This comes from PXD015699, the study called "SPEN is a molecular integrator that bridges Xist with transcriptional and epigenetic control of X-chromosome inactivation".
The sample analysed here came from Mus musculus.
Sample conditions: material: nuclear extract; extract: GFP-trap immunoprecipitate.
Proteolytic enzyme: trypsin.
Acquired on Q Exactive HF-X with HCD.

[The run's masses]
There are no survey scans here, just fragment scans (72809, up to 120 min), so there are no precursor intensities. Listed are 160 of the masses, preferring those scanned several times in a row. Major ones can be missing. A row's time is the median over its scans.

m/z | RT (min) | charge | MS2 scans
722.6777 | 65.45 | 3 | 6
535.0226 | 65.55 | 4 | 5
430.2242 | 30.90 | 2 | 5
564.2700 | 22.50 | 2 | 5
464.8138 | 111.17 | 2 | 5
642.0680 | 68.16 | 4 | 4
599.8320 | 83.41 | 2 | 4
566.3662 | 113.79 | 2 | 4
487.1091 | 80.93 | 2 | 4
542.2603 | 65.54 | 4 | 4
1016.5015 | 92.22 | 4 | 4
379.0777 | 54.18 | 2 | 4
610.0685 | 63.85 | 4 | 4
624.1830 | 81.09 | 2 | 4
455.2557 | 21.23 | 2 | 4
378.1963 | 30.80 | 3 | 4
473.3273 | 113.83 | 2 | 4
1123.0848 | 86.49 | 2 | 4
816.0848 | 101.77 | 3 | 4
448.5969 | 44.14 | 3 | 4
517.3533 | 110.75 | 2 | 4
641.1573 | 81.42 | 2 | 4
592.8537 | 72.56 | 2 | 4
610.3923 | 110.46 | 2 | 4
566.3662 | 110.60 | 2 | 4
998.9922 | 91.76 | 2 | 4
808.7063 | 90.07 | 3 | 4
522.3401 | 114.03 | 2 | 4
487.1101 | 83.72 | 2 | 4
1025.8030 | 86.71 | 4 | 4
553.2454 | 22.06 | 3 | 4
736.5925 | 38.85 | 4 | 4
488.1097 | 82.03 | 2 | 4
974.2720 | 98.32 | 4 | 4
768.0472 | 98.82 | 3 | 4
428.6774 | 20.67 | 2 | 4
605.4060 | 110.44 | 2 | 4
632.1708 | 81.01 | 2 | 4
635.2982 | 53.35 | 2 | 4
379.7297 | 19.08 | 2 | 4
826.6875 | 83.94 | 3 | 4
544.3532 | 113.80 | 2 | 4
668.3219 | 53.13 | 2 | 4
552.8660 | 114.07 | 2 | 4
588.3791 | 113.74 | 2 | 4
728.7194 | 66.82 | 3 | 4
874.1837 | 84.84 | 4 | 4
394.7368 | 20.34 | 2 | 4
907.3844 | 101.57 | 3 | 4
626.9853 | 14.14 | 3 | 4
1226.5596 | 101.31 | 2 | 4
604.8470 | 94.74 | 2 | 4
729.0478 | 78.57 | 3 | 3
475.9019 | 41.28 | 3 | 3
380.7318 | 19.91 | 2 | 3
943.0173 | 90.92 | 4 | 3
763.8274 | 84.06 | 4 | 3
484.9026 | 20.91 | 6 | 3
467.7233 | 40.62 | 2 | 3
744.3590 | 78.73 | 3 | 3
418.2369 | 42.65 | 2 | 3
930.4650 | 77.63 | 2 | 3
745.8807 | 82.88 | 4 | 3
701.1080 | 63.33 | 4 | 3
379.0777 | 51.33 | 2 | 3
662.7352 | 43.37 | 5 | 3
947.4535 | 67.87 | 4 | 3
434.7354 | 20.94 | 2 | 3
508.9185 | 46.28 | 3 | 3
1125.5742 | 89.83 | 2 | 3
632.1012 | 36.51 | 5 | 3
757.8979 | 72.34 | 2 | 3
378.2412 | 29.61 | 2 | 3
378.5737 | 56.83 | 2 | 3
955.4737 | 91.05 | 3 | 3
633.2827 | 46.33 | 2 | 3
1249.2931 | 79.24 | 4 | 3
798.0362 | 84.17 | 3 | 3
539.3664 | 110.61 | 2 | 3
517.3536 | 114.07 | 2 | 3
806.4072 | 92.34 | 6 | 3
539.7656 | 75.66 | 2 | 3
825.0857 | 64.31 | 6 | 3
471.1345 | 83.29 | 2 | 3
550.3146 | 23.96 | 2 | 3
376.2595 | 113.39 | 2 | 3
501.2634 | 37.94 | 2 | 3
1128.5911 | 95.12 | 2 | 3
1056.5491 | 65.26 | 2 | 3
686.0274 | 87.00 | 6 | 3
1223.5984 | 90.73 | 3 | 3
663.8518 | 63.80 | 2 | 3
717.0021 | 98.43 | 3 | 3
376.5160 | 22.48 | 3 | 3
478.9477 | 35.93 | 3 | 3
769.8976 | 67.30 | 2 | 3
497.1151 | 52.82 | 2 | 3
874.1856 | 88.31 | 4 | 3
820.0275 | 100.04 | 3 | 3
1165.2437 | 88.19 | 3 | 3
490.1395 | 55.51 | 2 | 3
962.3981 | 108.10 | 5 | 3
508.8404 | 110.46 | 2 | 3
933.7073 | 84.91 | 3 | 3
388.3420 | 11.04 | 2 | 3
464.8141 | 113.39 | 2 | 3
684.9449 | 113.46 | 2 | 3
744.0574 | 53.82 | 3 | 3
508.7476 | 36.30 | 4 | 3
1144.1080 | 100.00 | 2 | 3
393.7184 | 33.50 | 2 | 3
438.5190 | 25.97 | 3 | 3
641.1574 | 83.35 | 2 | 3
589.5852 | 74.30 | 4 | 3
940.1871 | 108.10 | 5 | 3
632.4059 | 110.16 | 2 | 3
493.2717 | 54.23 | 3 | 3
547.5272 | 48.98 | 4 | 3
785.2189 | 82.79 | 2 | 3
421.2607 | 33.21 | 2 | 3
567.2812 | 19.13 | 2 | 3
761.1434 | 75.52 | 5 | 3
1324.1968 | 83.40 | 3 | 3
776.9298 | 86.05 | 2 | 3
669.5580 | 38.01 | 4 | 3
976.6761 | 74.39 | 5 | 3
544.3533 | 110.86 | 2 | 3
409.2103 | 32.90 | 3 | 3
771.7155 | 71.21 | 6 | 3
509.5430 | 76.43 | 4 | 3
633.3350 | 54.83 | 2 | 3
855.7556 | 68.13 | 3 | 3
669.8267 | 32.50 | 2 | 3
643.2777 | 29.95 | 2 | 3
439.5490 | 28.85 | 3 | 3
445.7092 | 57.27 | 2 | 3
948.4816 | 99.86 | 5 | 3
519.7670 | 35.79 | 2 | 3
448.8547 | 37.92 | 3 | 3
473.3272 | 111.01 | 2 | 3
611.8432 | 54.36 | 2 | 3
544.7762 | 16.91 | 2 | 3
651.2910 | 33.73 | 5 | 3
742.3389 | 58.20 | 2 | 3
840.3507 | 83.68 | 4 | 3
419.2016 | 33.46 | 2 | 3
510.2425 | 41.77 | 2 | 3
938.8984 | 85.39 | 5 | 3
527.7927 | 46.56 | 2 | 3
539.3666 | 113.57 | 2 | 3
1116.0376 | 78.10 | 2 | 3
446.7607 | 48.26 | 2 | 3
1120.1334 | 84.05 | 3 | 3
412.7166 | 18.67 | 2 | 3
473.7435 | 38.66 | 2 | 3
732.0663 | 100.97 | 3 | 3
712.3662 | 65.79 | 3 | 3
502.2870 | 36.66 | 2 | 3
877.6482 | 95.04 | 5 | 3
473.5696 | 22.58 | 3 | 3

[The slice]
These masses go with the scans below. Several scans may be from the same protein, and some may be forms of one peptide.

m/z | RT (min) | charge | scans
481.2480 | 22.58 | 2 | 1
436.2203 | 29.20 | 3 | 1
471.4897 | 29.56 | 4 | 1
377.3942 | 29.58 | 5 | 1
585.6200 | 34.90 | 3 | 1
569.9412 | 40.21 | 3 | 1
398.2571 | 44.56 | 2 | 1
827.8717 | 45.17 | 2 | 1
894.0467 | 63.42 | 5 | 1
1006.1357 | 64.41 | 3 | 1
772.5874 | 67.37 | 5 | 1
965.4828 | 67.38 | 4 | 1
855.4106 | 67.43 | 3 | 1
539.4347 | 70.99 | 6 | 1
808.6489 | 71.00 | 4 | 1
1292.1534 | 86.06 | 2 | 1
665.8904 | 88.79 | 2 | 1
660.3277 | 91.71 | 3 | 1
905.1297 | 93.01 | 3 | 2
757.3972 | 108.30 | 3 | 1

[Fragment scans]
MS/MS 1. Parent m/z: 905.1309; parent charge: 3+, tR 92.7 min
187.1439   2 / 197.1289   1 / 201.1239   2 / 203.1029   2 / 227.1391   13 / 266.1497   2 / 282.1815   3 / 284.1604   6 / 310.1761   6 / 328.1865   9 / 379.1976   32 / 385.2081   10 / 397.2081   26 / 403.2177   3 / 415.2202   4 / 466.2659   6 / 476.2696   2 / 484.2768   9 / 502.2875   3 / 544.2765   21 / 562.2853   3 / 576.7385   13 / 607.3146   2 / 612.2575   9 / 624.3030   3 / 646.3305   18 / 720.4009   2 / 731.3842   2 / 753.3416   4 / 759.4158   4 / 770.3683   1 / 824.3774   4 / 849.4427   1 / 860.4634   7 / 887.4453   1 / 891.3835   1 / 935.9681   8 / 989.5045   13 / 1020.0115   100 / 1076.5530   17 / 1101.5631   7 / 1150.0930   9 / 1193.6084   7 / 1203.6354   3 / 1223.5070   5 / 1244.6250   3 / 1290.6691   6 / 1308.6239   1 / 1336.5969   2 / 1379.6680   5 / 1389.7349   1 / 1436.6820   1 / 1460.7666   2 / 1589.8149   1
Fragment assignments:
ion	m/z
y4++	266.1497
y6	731.3842
y9	1101.5631
y15++	887.4453
y16++	935.9681
y18++	1020.0115
y19++	1076.5530
y20++	1150.0930
y21++	1193.6084
b2	227.1391
b3	328.1865
b4	415.2202
b5	562.2853
b3-H2O	310.1761
b4-H2O	397.2081
b5-H2O	544.2765
int. LS	201.1239
int. LPA	282.1815
First choice: [Acetyl]-ALTSFLPAPTQLSQDQLEAEERAR 90%
From: SNW domain-containing protein 1 (Snw1, Q9CSN1)

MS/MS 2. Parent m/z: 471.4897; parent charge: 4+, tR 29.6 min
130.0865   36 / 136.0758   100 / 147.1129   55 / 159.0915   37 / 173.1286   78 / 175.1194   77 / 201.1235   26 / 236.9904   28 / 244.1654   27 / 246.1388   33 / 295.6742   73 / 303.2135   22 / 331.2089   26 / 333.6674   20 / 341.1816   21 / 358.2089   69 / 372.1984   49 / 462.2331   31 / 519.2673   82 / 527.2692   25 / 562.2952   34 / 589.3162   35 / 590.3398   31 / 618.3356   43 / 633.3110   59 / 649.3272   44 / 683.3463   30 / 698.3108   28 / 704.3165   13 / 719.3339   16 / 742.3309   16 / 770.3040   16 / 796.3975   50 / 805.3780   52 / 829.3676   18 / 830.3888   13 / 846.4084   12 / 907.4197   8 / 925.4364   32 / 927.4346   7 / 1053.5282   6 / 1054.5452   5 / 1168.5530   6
Fragment assignments:
ion	m/z
y1	147.1129
y2	303.2135
y5	562.2952
y6	649.3272
y7	796.3975
y8	925.4364
y9	1053.5282
y9++	527.2692
y10	1168.5530
y11++	633.3110
b3	372.1984
b4	519.2673
b5	618.3356
y1-NH3	130.0865
y8-H2O	907.4197
a5	590.3398
int. PDK	341.1816
First choice: TNRFVPDKEFSGSDRK 99%
From: SNW domain-containing protein 1 (Snw1, Q9CSN1)

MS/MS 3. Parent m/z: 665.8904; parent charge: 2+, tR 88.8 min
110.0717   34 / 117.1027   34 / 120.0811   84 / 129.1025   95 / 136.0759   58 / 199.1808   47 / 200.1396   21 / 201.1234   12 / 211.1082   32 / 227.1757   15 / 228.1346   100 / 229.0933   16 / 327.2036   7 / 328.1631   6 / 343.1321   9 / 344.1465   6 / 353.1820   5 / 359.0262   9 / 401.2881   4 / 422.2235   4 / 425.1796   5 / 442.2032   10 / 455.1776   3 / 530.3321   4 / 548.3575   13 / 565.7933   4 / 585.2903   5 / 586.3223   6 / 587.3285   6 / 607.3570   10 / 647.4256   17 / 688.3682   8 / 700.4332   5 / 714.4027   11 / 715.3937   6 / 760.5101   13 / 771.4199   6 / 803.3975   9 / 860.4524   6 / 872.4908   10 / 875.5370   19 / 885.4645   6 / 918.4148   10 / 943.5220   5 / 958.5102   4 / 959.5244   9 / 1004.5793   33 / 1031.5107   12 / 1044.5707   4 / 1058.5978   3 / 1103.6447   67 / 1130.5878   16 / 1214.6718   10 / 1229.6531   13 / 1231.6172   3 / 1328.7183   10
Fragment assignments:
ion	m/z
y3	401.2881
y4	548.3575
y5	647.4256
y6	760.5101
y7	875.5370
y8	1004.5793
y9	1103.6447
b2	228.1346
b3	327.2036
y10-NH3	1214.6718
y10-H2O++	607.3570
b2-NH3	211.1082
a2	200.1396
int. LI-CO	199.1808
int. LI	227.1757
int. VED	344.1465
imm. F	120.0811
First choice: VQVEDIVFLIR 99%
From: Transcription initiation factor TFIID subunit 13 (Taf13, P61216)

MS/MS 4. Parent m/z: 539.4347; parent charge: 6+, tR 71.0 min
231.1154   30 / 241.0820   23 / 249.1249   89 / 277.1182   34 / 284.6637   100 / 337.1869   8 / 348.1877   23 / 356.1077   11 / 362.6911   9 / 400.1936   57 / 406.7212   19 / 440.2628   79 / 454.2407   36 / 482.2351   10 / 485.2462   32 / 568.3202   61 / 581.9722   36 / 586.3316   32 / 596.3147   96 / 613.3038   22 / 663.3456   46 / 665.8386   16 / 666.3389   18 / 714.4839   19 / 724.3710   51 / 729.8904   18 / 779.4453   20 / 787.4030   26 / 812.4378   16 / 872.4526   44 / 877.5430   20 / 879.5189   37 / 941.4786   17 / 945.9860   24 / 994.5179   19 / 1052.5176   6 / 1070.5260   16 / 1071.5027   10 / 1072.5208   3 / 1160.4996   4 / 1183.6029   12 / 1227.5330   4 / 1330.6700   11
Fragment assignments:
ion	m/z
y4	348.1877
y5	485.2462
y6	613.3038
y8	812.4378
y8++	406.7212
y9	941.4786
y10	1070.5260
y11	1183.6029
y12	1330.6700
y12++	665.8386
y13++	729.8904
y14++	787.4030
y16++	872.4526
y16+++	581.9722
y17++	945.9860
y18++	994.5179
y18+++	663.3456
b4	400.1936
b5++	249.1249
b6	596.3147
b7	724.3710
b7++	362.6911
y10-H2O	1052.5176
b11-NH3	1227.5330
b19-H2O++	1072.5208
a6	568.3202
int. FE	277.1182
y12++ isotope	666.3389
First choice: GREGPVQFEEDPFGLDKFLEEAKQHGGSK 99%
From: SNW domain-containing protein 1 (Snw1, Q9CSN1)

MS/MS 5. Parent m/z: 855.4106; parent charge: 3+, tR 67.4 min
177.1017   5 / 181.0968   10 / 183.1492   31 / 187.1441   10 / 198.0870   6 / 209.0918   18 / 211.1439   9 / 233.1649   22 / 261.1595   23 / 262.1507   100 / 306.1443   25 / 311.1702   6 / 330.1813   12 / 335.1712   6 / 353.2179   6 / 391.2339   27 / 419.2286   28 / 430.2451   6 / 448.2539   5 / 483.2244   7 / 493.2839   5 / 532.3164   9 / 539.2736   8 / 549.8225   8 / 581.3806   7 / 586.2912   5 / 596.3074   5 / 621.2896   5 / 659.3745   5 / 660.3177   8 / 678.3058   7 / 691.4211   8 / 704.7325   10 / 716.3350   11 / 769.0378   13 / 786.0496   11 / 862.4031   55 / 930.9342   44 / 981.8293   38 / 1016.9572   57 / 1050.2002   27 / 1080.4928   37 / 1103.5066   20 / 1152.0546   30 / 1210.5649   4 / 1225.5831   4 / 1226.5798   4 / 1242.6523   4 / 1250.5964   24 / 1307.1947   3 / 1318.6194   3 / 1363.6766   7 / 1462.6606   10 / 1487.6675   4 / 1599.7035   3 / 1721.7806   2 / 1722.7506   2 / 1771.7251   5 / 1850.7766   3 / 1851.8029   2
Fragment assignments:
ion	m/z
y2	262.1507
y10++	539.2736
y16++	862.4031
y17++	930.9342
y19++	1016.9572
y22+++	786.0496
b2	209.0918
b3	306.1443
b4	419.2286
b5	532.3164
b14	1487.6675
a2	181.0968
a4	391.2339
int. PL-CO	183.1492
int. PL	211.1439
First choice: [Gln->pyro-Glu]-QPPLLGDHPAEYGEGRGFPSVDSR 90%
From: Heterogeneous nuclear ribonucleoprotein L (Hnrnpl, G5E924)

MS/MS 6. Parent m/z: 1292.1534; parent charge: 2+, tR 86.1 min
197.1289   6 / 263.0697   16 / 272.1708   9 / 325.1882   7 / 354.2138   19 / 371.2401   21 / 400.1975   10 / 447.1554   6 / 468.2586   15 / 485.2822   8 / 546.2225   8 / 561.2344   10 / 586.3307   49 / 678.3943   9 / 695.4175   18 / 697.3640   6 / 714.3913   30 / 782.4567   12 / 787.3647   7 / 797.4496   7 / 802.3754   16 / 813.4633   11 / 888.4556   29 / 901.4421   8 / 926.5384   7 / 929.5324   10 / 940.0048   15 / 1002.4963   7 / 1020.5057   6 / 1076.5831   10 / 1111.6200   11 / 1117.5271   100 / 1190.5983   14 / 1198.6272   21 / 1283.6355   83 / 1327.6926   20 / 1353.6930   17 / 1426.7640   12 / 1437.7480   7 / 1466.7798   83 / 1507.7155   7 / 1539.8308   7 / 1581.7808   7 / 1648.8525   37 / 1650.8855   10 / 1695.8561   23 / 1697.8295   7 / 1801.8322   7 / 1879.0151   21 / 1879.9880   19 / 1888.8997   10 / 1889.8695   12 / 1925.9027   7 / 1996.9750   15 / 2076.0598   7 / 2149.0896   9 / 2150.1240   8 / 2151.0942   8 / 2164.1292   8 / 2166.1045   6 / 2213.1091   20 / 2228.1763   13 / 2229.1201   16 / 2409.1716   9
Fragment assignments:
ion	m/z
y3	371.2401
y4	485.2822
y6	695.4175
y7	782.4567
y8	929.5324
y9	1076.5831
y11	1353.6930
y12	1466.7798
y13	1581.7808
y14	1695.8561
y16	1925.9027
y17	1996.9750
b8	888.4556
b9	1002.4963
b10	1117.5271
b13	1507.7155
b15	1801.8322
b15++	901.4421
b16	1888.8997
b19	2213.1091
b21	2409.1716
y3-NH3	354.2138
y4-NH3	468.2586
y6-NH3	678.3943
prec-NH3++	1283.6355
int. PV	197.1289
int. PLN	325.1882
First choice: GLPYRATENDIYNFFSPLNPVR 99%
From: Heterogeneous nuclear ribonucleoprotein H (Hnrnph1, O35737)

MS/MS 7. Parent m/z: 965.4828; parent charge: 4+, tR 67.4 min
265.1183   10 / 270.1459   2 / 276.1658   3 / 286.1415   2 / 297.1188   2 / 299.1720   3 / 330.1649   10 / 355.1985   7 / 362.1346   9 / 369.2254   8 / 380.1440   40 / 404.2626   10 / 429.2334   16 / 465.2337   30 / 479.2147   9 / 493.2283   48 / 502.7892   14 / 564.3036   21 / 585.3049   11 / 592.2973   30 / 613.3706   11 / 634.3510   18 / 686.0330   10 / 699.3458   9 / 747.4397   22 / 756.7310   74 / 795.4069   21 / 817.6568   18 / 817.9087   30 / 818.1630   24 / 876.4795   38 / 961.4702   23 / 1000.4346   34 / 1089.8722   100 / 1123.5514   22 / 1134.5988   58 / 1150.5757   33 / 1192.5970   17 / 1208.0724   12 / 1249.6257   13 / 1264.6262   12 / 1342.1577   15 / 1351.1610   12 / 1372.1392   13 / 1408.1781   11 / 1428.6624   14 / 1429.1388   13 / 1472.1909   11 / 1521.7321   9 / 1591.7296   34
Fragment assignments:
ion	m/z
y2	276.1658
y3	404.2626
y5	634.3510
y6	747.4397
y7	876.4795
y8++	502.7892
y17+++	686.0330
y19++	1134.5988
y19+++	756.7310
y21++	1249.6257
y23++	1342.1577
y26++	1521.7321
y28+++	1089.8722
b2	265.1183
b3	380.1440
b4	493.2283
b5	592.2973
b14	1591.7296
b3-H2O	362.1346
b8-NH3++	465.2337
a5	564.3036
int. TDL	330.1649
int. PKE	355.1985
int. TDLV	429.2334
int. PKEVM	585.3049
int. PKEVMN	699.3458
First choice: YTDLVPKEVMNADDPDLQRPDEEAIKEITEKTR 90%
From: SNW domain-containing protein 1 (Snw1, Q9CSN1)

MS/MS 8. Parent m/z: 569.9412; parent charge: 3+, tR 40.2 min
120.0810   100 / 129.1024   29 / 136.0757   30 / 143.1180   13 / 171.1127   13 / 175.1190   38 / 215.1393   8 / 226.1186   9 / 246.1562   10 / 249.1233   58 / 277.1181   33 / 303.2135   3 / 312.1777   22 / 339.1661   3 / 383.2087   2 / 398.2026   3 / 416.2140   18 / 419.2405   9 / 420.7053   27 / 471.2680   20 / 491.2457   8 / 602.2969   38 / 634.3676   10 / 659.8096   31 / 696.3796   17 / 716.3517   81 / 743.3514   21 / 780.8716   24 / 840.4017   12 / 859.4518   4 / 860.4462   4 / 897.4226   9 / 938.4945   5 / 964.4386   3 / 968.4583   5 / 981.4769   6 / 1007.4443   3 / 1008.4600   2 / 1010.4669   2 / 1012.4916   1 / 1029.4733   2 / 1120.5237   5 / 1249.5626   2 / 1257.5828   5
Fragment assignments:
ion	m/z
y1	175.1190
y2	312.1777
y6	859.4518
y9++	602.2969
y10++	659.8096
y11++	716.3517
y12++	780.8716
b2	277.1181
y5-NH3	743.3514
a2	249.1233
int. VRY	419.2405
imm. F	120.0810
imm. Y	136.0757
First choice: FELDSEQVRYEHR 99%
From: N-alpha-acetyltransferase 35, NatC auxiliary subunit (Naa35, Q6PHQ8)

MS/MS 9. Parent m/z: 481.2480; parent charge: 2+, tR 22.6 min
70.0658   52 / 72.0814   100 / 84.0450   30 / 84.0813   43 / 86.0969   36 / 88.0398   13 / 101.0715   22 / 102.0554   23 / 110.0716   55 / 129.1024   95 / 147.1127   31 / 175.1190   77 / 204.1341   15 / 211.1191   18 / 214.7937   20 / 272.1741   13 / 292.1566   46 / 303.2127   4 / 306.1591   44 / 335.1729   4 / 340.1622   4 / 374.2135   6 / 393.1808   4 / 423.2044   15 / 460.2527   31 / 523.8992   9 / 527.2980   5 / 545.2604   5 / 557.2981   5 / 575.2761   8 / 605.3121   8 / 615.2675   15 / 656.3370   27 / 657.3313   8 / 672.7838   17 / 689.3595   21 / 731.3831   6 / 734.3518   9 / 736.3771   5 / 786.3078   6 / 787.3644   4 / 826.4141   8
Fragment assignments:
ion	m/z
y1	175.1190
y2	306.1591
y5	605.3121
y6	734.3518
b5	527.2980
b6	656.3370
b2-NH3	211.1191
b3-NH3	340.1622
imm. V	72.0814
imm. E-H2O	84.0450
imm. E	102.0554
First choice: AREAVEMR 98%
From: SNW domain-containing protein 1 (Snw1, Q9CSN1)

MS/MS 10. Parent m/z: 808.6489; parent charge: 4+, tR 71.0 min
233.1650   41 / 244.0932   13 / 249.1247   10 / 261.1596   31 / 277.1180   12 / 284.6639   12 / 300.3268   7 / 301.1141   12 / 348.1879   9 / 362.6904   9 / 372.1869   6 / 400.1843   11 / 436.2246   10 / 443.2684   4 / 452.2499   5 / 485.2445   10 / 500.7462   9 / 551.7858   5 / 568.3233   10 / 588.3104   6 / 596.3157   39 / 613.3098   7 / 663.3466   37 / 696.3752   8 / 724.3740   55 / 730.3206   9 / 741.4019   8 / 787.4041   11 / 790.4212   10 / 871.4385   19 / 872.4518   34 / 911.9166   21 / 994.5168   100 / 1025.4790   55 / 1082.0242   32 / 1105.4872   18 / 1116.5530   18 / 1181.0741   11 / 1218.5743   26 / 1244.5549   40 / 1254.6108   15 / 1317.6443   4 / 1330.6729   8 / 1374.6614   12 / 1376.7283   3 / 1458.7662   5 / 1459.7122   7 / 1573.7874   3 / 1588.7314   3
Same neutral mass as scan 4, in a different charge state and at about the same time. Shared peaks include that scan's y4, y5, y6, y12, y14++, y16++, y18++ and y18+++.
Fragment assignments:
ion	m/z
y4	348.1879
y5	485.2445
y6	613.3098
y7	741.4019
y12	1330.6729
y13	1458.7662
y14	1573.7874
y14++	787.4041
y16++	872.4518
y18++	994.5168
y18+++	663.3466
y20++	1116.5530
y21++	1181.0741
y22++	1254.6108
b5++	249.1247
b6	596.3157
b7	724.3740
b7++	362.6904
b8	871.4385
b8++	436.2246
b9++	500.7462
b11	1244.5549
a6	568.3233
a7	696.3752
int. FL-CO	233.1650
int. FL	261.1596
int. FE	277.1180
First choice: GREGPVQFEEDPFGLDKFLEEAKQHGGSK 99%
From: SNW domain-containing protein 1 (Snw1, Q9CSN1)
Likely interfering peptide: NEGVIEFVSYSDMK (2+, m/z 809.38): b2 244.0932, b3 301.1141, b4 400.1843, y9 1105.4872, y10 1218.5743, y11 1317.6443, y12 1374.6614

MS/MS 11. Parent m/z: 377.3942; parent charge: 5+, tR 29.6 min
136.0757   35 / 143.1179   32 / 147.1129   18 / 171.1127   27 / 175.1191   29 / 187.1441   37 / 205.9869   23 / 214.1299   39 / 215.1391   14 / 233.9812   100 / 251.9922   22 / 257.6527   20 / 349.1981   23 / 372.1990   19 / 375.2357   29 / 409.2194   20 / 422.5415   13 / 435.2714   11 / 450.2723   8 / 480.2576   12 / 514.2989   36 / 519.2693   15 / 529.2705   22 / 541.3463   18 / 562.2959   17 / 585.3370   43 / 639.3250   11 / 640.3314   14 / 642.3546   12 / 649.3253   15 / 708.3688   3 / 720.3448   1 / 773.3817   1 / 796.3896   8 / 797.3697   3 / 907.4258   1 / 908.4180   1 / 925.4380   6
The same neutral mass as scan 2, in a different charge state and at about the same time. The peaks in common include that scan's b3, b4, y1, y5, y6, y7 and y8.
Fragment assignments:
ion	m/z
y1	147.1129
y5	562.2959
y6	649.3253
y7	796.3896
y8	925.4380
y11+++	422.5415
b3	372.1990
b4	519.2693
y8-H2O	907.4258
y8-NH3	908.4180
b6-H2O++	349.1981
First choice: TNRFVPDKEFSGSDRK 99%
From: SNW domain-containing protein 1 (Snw1, Q9CSN1)

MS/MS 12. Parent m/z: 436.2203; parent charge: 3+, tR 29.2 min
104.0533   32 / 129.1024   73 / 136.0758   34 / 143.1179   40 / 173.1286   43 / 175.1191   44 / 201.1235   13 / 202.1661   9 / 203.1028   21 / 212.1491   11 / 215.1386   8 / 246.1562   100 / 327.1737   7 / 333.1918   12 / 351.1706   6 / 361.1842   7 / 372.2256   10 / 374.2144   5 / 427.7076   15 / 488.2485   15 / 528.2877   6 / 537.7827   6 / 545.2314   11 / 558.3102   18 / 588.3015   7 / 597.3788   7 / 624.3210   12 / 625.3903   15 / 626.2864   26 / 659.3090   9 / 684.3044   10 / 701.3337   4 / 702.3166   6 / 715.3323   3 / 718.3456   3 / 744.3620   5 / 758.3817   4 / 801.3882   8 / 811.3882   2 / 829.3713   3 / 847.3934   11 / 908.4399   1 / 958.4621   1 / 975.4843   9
Fragment assignments:
ion	m/z
y2	333.1918
y5	718.3456
y6	847.3934
y7	975.4843
y7++	488.2485
y8++	537.7827
y9++	588.3015
y1-H2O	129.1024
y7-NH3	958.4621
imm. M	104.0533
First choice: MTVKEQQEWK 99%
From: SNW domain-containing protein 1 (Snw1, Q9CSN1)

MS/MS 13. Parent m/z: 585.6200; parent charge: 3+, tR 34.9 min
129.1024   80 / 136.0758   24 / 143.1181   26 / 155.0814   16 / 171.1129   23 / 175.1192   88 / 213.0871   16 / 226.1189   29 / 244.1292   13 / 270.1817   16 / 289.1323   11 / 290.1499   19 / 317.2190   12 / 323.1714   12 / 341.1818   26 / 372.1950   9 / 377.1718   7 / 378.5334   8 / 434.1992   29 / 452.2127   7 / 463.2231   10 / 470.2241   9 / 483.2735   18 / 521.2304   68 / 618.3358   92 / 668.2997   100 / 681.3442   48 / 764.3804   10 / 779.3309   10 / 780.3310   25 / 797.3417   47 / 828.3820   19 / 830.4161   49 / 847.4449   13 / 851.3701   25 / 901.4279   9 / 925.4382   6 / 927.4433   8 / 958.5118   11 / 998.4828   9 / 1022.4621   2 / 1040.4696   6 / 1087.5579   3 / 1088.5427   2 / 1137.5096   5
Compared with scan 2, this peptide measures about 128.09 Da lighter. Recurring here: that scan's b3 and b5. Moved by the same mass: scan 2's y2 to 175.1192 (y1 here), y5 to 434.1992 (y4 here), y6 to 521.2304 (y5 here), y7 to 668.2997 (y6 here), y8 to 797.3417 (y7 here).
Fragment assignments:
ion	m/z
y1	175.1192
y4	434.1992
y5	521.2304
y6	668.2997
y7	797.3417
y8	925.4382
y8++	463.2231
y9	1040.4696
y10	1137.5096
b3	372.1950
b5	618.3358
b7	830.4161
b8	958.5118
b9	1087.5579
y7-H2O	779.3309
y9-H2O	1022.4621
int. PD	213.0871
int. DK	244.1292
int. PDK	341.1818
int. PDKE	470.2241
First choice: TNRFVPDKEFSGSDR 99%
From: SNW domain-containing protein 1 (Snw1, Q9CSN1)

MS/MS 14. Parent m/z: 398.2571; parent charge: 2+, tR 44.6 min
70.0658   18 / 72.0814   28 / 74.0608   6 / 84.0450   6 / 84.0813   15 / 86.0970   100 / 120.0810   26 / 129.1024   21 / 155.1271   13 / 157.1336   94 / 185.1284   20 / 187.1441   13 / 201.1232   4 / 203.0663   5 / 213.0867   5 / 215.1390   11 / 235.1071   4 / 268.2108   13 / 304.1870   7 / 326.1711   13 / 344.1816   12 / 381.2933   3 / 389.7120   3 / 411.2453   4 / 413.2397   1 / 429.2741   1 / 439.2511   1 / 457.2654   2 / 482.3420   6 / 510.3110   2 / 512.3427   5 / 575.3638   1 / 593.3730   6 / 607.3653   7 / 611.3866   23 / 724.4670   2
Fragment assignments:
ion	m/z
y1	155.1271
y2	268.2108
y3	381.2933
b2	201.1232
imm. V	72.0814
imm. L/I	86.0970
First choice: LSVDLIK[Label:13C(6)15N(2)] 40%
From: Dual specificity tyrosine-phosphorylation-regulated kinase 1A (Dyrk1a, Q61214) (or a close relative), if the peptide is right

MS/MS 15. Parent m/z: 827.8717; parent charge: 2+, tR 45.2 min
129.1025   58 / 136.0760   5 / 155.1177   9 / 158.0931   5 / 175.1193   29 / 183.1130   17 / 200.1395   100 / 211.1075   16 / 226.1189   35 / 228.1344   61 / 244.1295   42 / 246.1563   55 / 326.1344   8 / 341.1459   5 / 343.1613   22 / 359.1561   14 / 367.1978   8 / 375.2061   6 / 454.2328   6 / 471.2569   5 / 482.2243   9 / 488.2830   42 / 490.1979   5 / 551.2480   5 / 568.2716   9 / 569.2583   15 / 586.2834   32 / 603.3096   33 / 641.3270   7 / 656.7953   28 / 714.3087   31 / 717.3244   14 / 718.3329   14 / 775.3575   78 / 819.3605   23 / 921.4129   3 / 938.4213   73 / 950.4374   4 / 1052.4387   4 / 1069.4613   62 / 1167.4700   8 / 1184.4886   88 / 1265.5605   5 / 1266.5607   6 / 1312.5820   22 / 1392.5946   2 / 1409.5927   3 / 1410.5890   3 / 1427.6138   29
Fragment assignments:
ion	m/z
y1	175.1193
y2	246.1563
y4	488.2830
y5	603.3096
y6	718.3329
y7	775.3575
y8	938.4213
y9	1069.4613
y10	1184.4886
y11	1312.5820
y11++	656.7953
y12	1427.6138
y12++	714.3087
b2	228.1344
b3	343.1613
b4	471.2569
b5	586.2834
b6	717.3244
b9	1052.4387
b10	1167.4700
b12	1409.5927
y1-NH3	158.0931
y12-NH3	1410.5890
b2-NH3	211.1075
b3-NH3	326.1344
b4-NH3	454.2328
b5-H2O	568.2716
b5-NH3	569.2583
a2	200.1395
prec-NH3++	819.3605
int. DK	244.1295
int. DKD	359.1561
int. DKDM	490.1979
imm. Y	136.0760
First choice: NLDKDMYGDDLEAR 99%
From: SNW domain-containing protein 1 (Snw1, Q9CSN1)

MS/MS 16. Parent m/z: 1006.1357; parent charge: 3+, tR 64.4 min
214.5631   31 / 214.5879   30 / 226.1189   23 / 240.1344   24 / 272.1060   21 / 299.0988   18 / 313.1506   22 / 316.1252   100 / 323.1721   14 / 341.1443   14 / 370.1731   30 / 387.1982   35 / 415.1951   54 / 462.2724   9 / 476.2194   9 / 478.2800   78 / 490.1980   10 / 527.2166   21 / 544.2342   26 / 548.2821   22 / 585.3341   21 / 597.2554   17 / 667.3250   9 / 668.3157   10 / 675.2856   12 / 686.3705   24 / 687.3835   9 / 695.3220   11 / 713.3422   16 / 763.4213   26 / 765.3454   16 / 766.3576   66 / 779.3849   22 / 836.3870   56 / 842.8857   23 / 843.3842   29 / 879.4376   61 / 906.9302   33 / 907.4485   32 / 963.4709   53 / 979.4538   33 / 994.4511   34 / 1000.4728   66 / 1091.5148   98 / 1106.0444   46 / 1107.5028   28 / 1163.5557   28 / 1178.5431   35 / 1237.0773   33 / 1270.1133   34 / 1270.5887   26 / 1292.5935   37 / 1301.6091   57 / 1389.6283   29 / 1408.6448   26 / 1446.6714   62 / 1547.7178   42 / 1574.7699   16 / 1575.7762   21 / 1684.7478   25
Fragment assignments:
ion	m/z
y4	478.2800
y8	879.4376
y9	994.4511
y10	1091.5148
y11	1178.5431
y12	1292.5935
y13	1389.6283
y13++	695.3220
y14	1446.6714
y15	1547.7178
y16	1684.7478
y16++	842.8857
y17++	906.9302
y18++	963.4709
y20++	1106.0444
y21++	1163.5557
y22++	1237.0773
y23++	1301.6091
b3	316.1252
b4	415.1951
b5	544.2342
y15-H2O++	765.3454
b3-NH3	299.0988
b5-NH3	527.2166
a4	387.1982
prec-NH3+++	1000.4728
int. TGPN	370.1731
int. NVEM[Oxidation]	490.1980
y16++ isotope	843.3842
First choice: SNNVEM[Oxidation]DWVLKHTGPNSPDTANDGFVR 99%
From: Heterogeneous nuclear ribonucleoprotein H (Hnrnph1, O35737)

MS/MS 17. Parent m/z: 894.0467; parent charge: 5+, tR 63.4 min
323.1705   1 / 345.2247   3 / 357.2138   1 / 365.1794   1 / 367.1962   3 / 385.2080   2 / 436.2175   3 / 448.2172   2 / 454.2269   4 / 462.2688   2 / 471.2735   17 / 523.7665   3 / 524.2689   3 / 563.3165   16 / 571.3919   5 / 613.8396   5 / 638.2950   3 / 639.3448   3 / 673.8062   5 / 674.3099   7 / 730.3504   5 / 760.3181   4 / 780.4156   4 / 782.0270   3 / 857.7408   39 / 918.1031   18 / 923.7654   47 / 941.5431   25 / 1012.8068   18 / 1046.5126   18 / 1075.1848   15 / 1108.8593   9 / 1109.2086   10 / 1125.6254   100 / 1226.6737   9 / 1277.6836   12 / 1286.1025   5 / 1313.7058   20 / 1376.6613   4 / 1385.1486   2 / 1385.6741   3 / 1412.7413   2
Fragment assignments: -
First choice: unassigned

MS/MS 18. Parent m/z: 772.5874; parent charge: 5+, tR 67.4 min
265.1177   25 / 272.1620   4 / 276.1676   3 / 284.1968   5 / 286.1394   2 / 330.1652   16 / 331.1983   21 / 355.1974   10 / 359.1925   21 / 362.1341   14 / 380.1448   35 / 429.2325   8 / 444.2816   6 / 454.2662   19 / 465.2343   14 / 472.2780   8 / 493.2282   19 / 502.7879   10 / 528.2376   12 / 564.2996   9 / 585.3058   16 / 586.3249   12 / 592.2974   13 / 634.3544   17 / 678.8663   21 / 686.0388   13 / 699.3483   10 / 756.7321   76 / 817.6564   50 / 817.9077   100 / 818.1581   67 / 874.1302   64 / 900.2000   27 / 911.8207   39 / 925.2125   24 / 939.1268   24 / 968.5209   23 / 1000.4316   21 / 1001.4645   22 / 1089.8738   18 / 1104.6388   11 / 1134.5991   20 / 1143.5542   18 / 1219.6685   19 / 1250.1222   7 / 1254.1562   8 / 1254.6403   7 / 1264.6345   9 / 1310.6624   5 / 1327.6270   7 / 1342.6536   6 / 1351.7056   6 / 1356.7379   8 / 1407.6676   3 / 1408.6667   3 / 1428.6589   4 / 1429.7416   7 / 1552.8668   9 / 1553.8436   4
Same neutral mass as scan 7, in a different charge state and at about the same time. Shared peaks include that scan's b5, y2, y5, y8++, y17+++, y19++, y19+++ and y28+++.
Fragment assignments:
ion	m/z
y2	276.1676
y5	634.3544
y8++	502.7879
y17+++	686.0388
y19++	1134.5991
y19+++	756.7321
y24++	1407.6676
y28+++	1089.8738
b2	265.1177
b3	380.1448
b4	493.2282
b5	592.2974
y12-NH3	1429.7416
b3-H2O	362.1341
b8-NH3++	465.2343
a5	564.2996
int. TDL	330.1652
int. PKE	355.1974
int. TEK	359.1925
int. TDLV	429.2325
int. VPKE	454.2662
int. KEIT	472.2780
int. PKEVM	585.3058
int. PKEVMN	699.3483
First choice: YTDLVPKEVMNADDPDLQRPDEEAIKEITEKTR 90%
From: SNW domain-containing protein 1 (Snw1, Q9CSN1)

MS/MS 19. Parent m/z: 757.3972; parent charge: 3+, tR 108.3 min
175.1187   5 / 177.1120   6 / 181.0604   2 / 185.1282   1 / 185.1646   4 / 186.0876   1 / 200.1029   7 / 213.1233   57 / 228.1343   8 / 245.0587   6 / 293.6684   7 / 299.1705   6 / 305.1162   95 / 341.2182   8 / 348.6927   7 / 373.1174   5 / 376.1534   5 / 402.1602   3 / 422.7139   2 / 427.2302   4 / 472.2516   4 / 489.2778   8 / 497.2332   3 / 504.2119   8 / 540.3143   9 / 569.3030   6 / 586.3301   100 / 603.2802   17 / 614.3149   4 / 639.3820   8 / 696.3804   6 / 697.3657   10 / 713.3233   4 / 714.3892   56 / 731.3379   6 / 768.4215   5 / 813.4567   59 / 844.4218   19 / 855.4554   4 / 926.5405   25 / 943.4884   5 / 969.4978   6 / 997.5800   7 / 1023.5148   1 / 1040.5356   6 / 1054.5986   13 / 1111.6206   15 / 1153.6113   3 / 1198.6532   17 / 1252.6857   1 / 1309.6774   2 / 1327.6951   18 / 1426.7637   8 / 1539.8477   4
Fragment assignments: -
First choice: unassigned

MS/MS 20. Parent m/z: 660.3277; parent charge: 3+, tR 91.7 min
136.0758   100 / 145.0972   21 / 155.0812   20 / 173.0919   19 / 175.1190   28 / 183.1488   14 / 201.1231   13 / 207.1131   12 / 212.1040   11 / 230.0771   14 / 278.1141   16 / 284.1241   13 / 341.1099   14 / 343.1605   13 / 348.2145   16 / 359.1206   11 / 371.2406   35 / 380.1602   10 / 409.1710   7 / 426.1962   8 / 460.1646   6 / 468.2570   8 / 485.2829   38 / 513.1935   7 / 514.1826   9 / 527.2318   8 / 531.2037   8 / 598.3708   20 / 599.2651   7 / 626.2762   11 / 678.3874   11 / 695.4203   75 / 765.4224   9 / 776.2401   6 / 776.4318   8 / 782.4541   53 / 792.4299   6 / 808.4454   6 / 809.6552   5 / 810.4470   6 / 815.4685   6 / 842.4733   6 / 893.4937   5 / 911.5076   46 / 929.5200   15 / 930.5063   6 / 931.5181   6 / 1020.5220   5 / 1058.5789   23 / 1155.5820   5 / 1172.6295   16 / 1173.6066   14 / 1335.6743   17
Fragment assignments: -
First choice: not identified

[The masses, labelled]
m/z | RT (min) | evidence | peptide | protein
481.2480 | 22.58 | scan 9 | AREAVEMR | Snw1
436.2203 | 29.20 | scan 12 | MTVKEQQEWK | Snw1
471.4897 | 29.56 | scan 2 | TNRFVPDKEFSGSDRK | Snw1
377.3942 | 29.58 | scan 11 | TNRFVPDKEFSGSDRK | Snw1
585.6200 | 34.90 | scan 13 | TNRFVPDKEFSGSDR | Snw1
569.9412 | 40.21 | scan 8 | FELDSEQVRYEHR | Naa35
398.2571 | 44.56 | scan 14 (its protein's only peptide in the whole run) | LSVDLIK[Label:13C(6)15N(2)] (only a guess) | Dyrk1a (or a close relative), if the peptide is right (rests on one peptide)
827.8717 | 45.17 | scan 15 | NLDKDMYGDDLEAR | Snw1
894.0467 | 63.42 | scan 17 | unknown | -
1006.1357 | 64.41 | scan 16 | SNNVEM[Oxidation]DWVLKHTGPNSPDTANDGFVR | Hnrnph1
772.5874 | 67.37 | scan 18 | YTDLVPKEVMNADDPDLQRPDEEAIKEITEKTR | Snw1
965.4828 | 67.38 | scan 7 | YTDLVPKEVMNADDPDLQRPDEEAIKEITEKTR | Snw1
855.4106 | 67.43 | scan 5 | [Gln->pyro-Glu]-QPPLLGDHPAEYGEGRGFPSVDSR | Hnrnpl
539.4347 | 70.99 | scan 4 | GREGPVQFEEDPFGLDKFLEEAKQHGGSK | Snw1
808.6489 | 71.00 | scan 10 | GREGPVQFEEDPFGLDKFLEEAKQHGGSK | Snw1
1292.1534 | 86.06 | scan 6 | GLPYRATENDIYNFFSPLNPVR | Hnrnph1
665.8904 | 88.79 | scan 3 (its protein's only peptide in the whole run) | VQVEDIVFLIR | Taf13 (rests on one peptide)
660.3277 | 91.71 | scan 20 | unknown | -
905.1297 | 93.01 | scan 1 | [Acetyl]-ALTSFLPAPTQLSQDQLEAEERAR | Snw1
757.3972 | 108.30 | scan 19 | unknown | -

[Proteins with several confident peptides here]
- Scans 1, 2, 4, 7, 9, 10, 11, 12, 13, 15 and 18: 8 peptides of SNW domain-containing protein 1 (Snw1, Q9CSN1). These scans cover residues 2-25, 116-148, 237-246, 298-305, 453-466, 469-484 and 487-515 of its 536 residues.
- Scans 6 and 16: 2 peptides of Heterogeneous nuclear ribonucleoprotein H (Hnrnph1, O35737). These scans cover residues 88-114 and 295-316 of its 449 residues.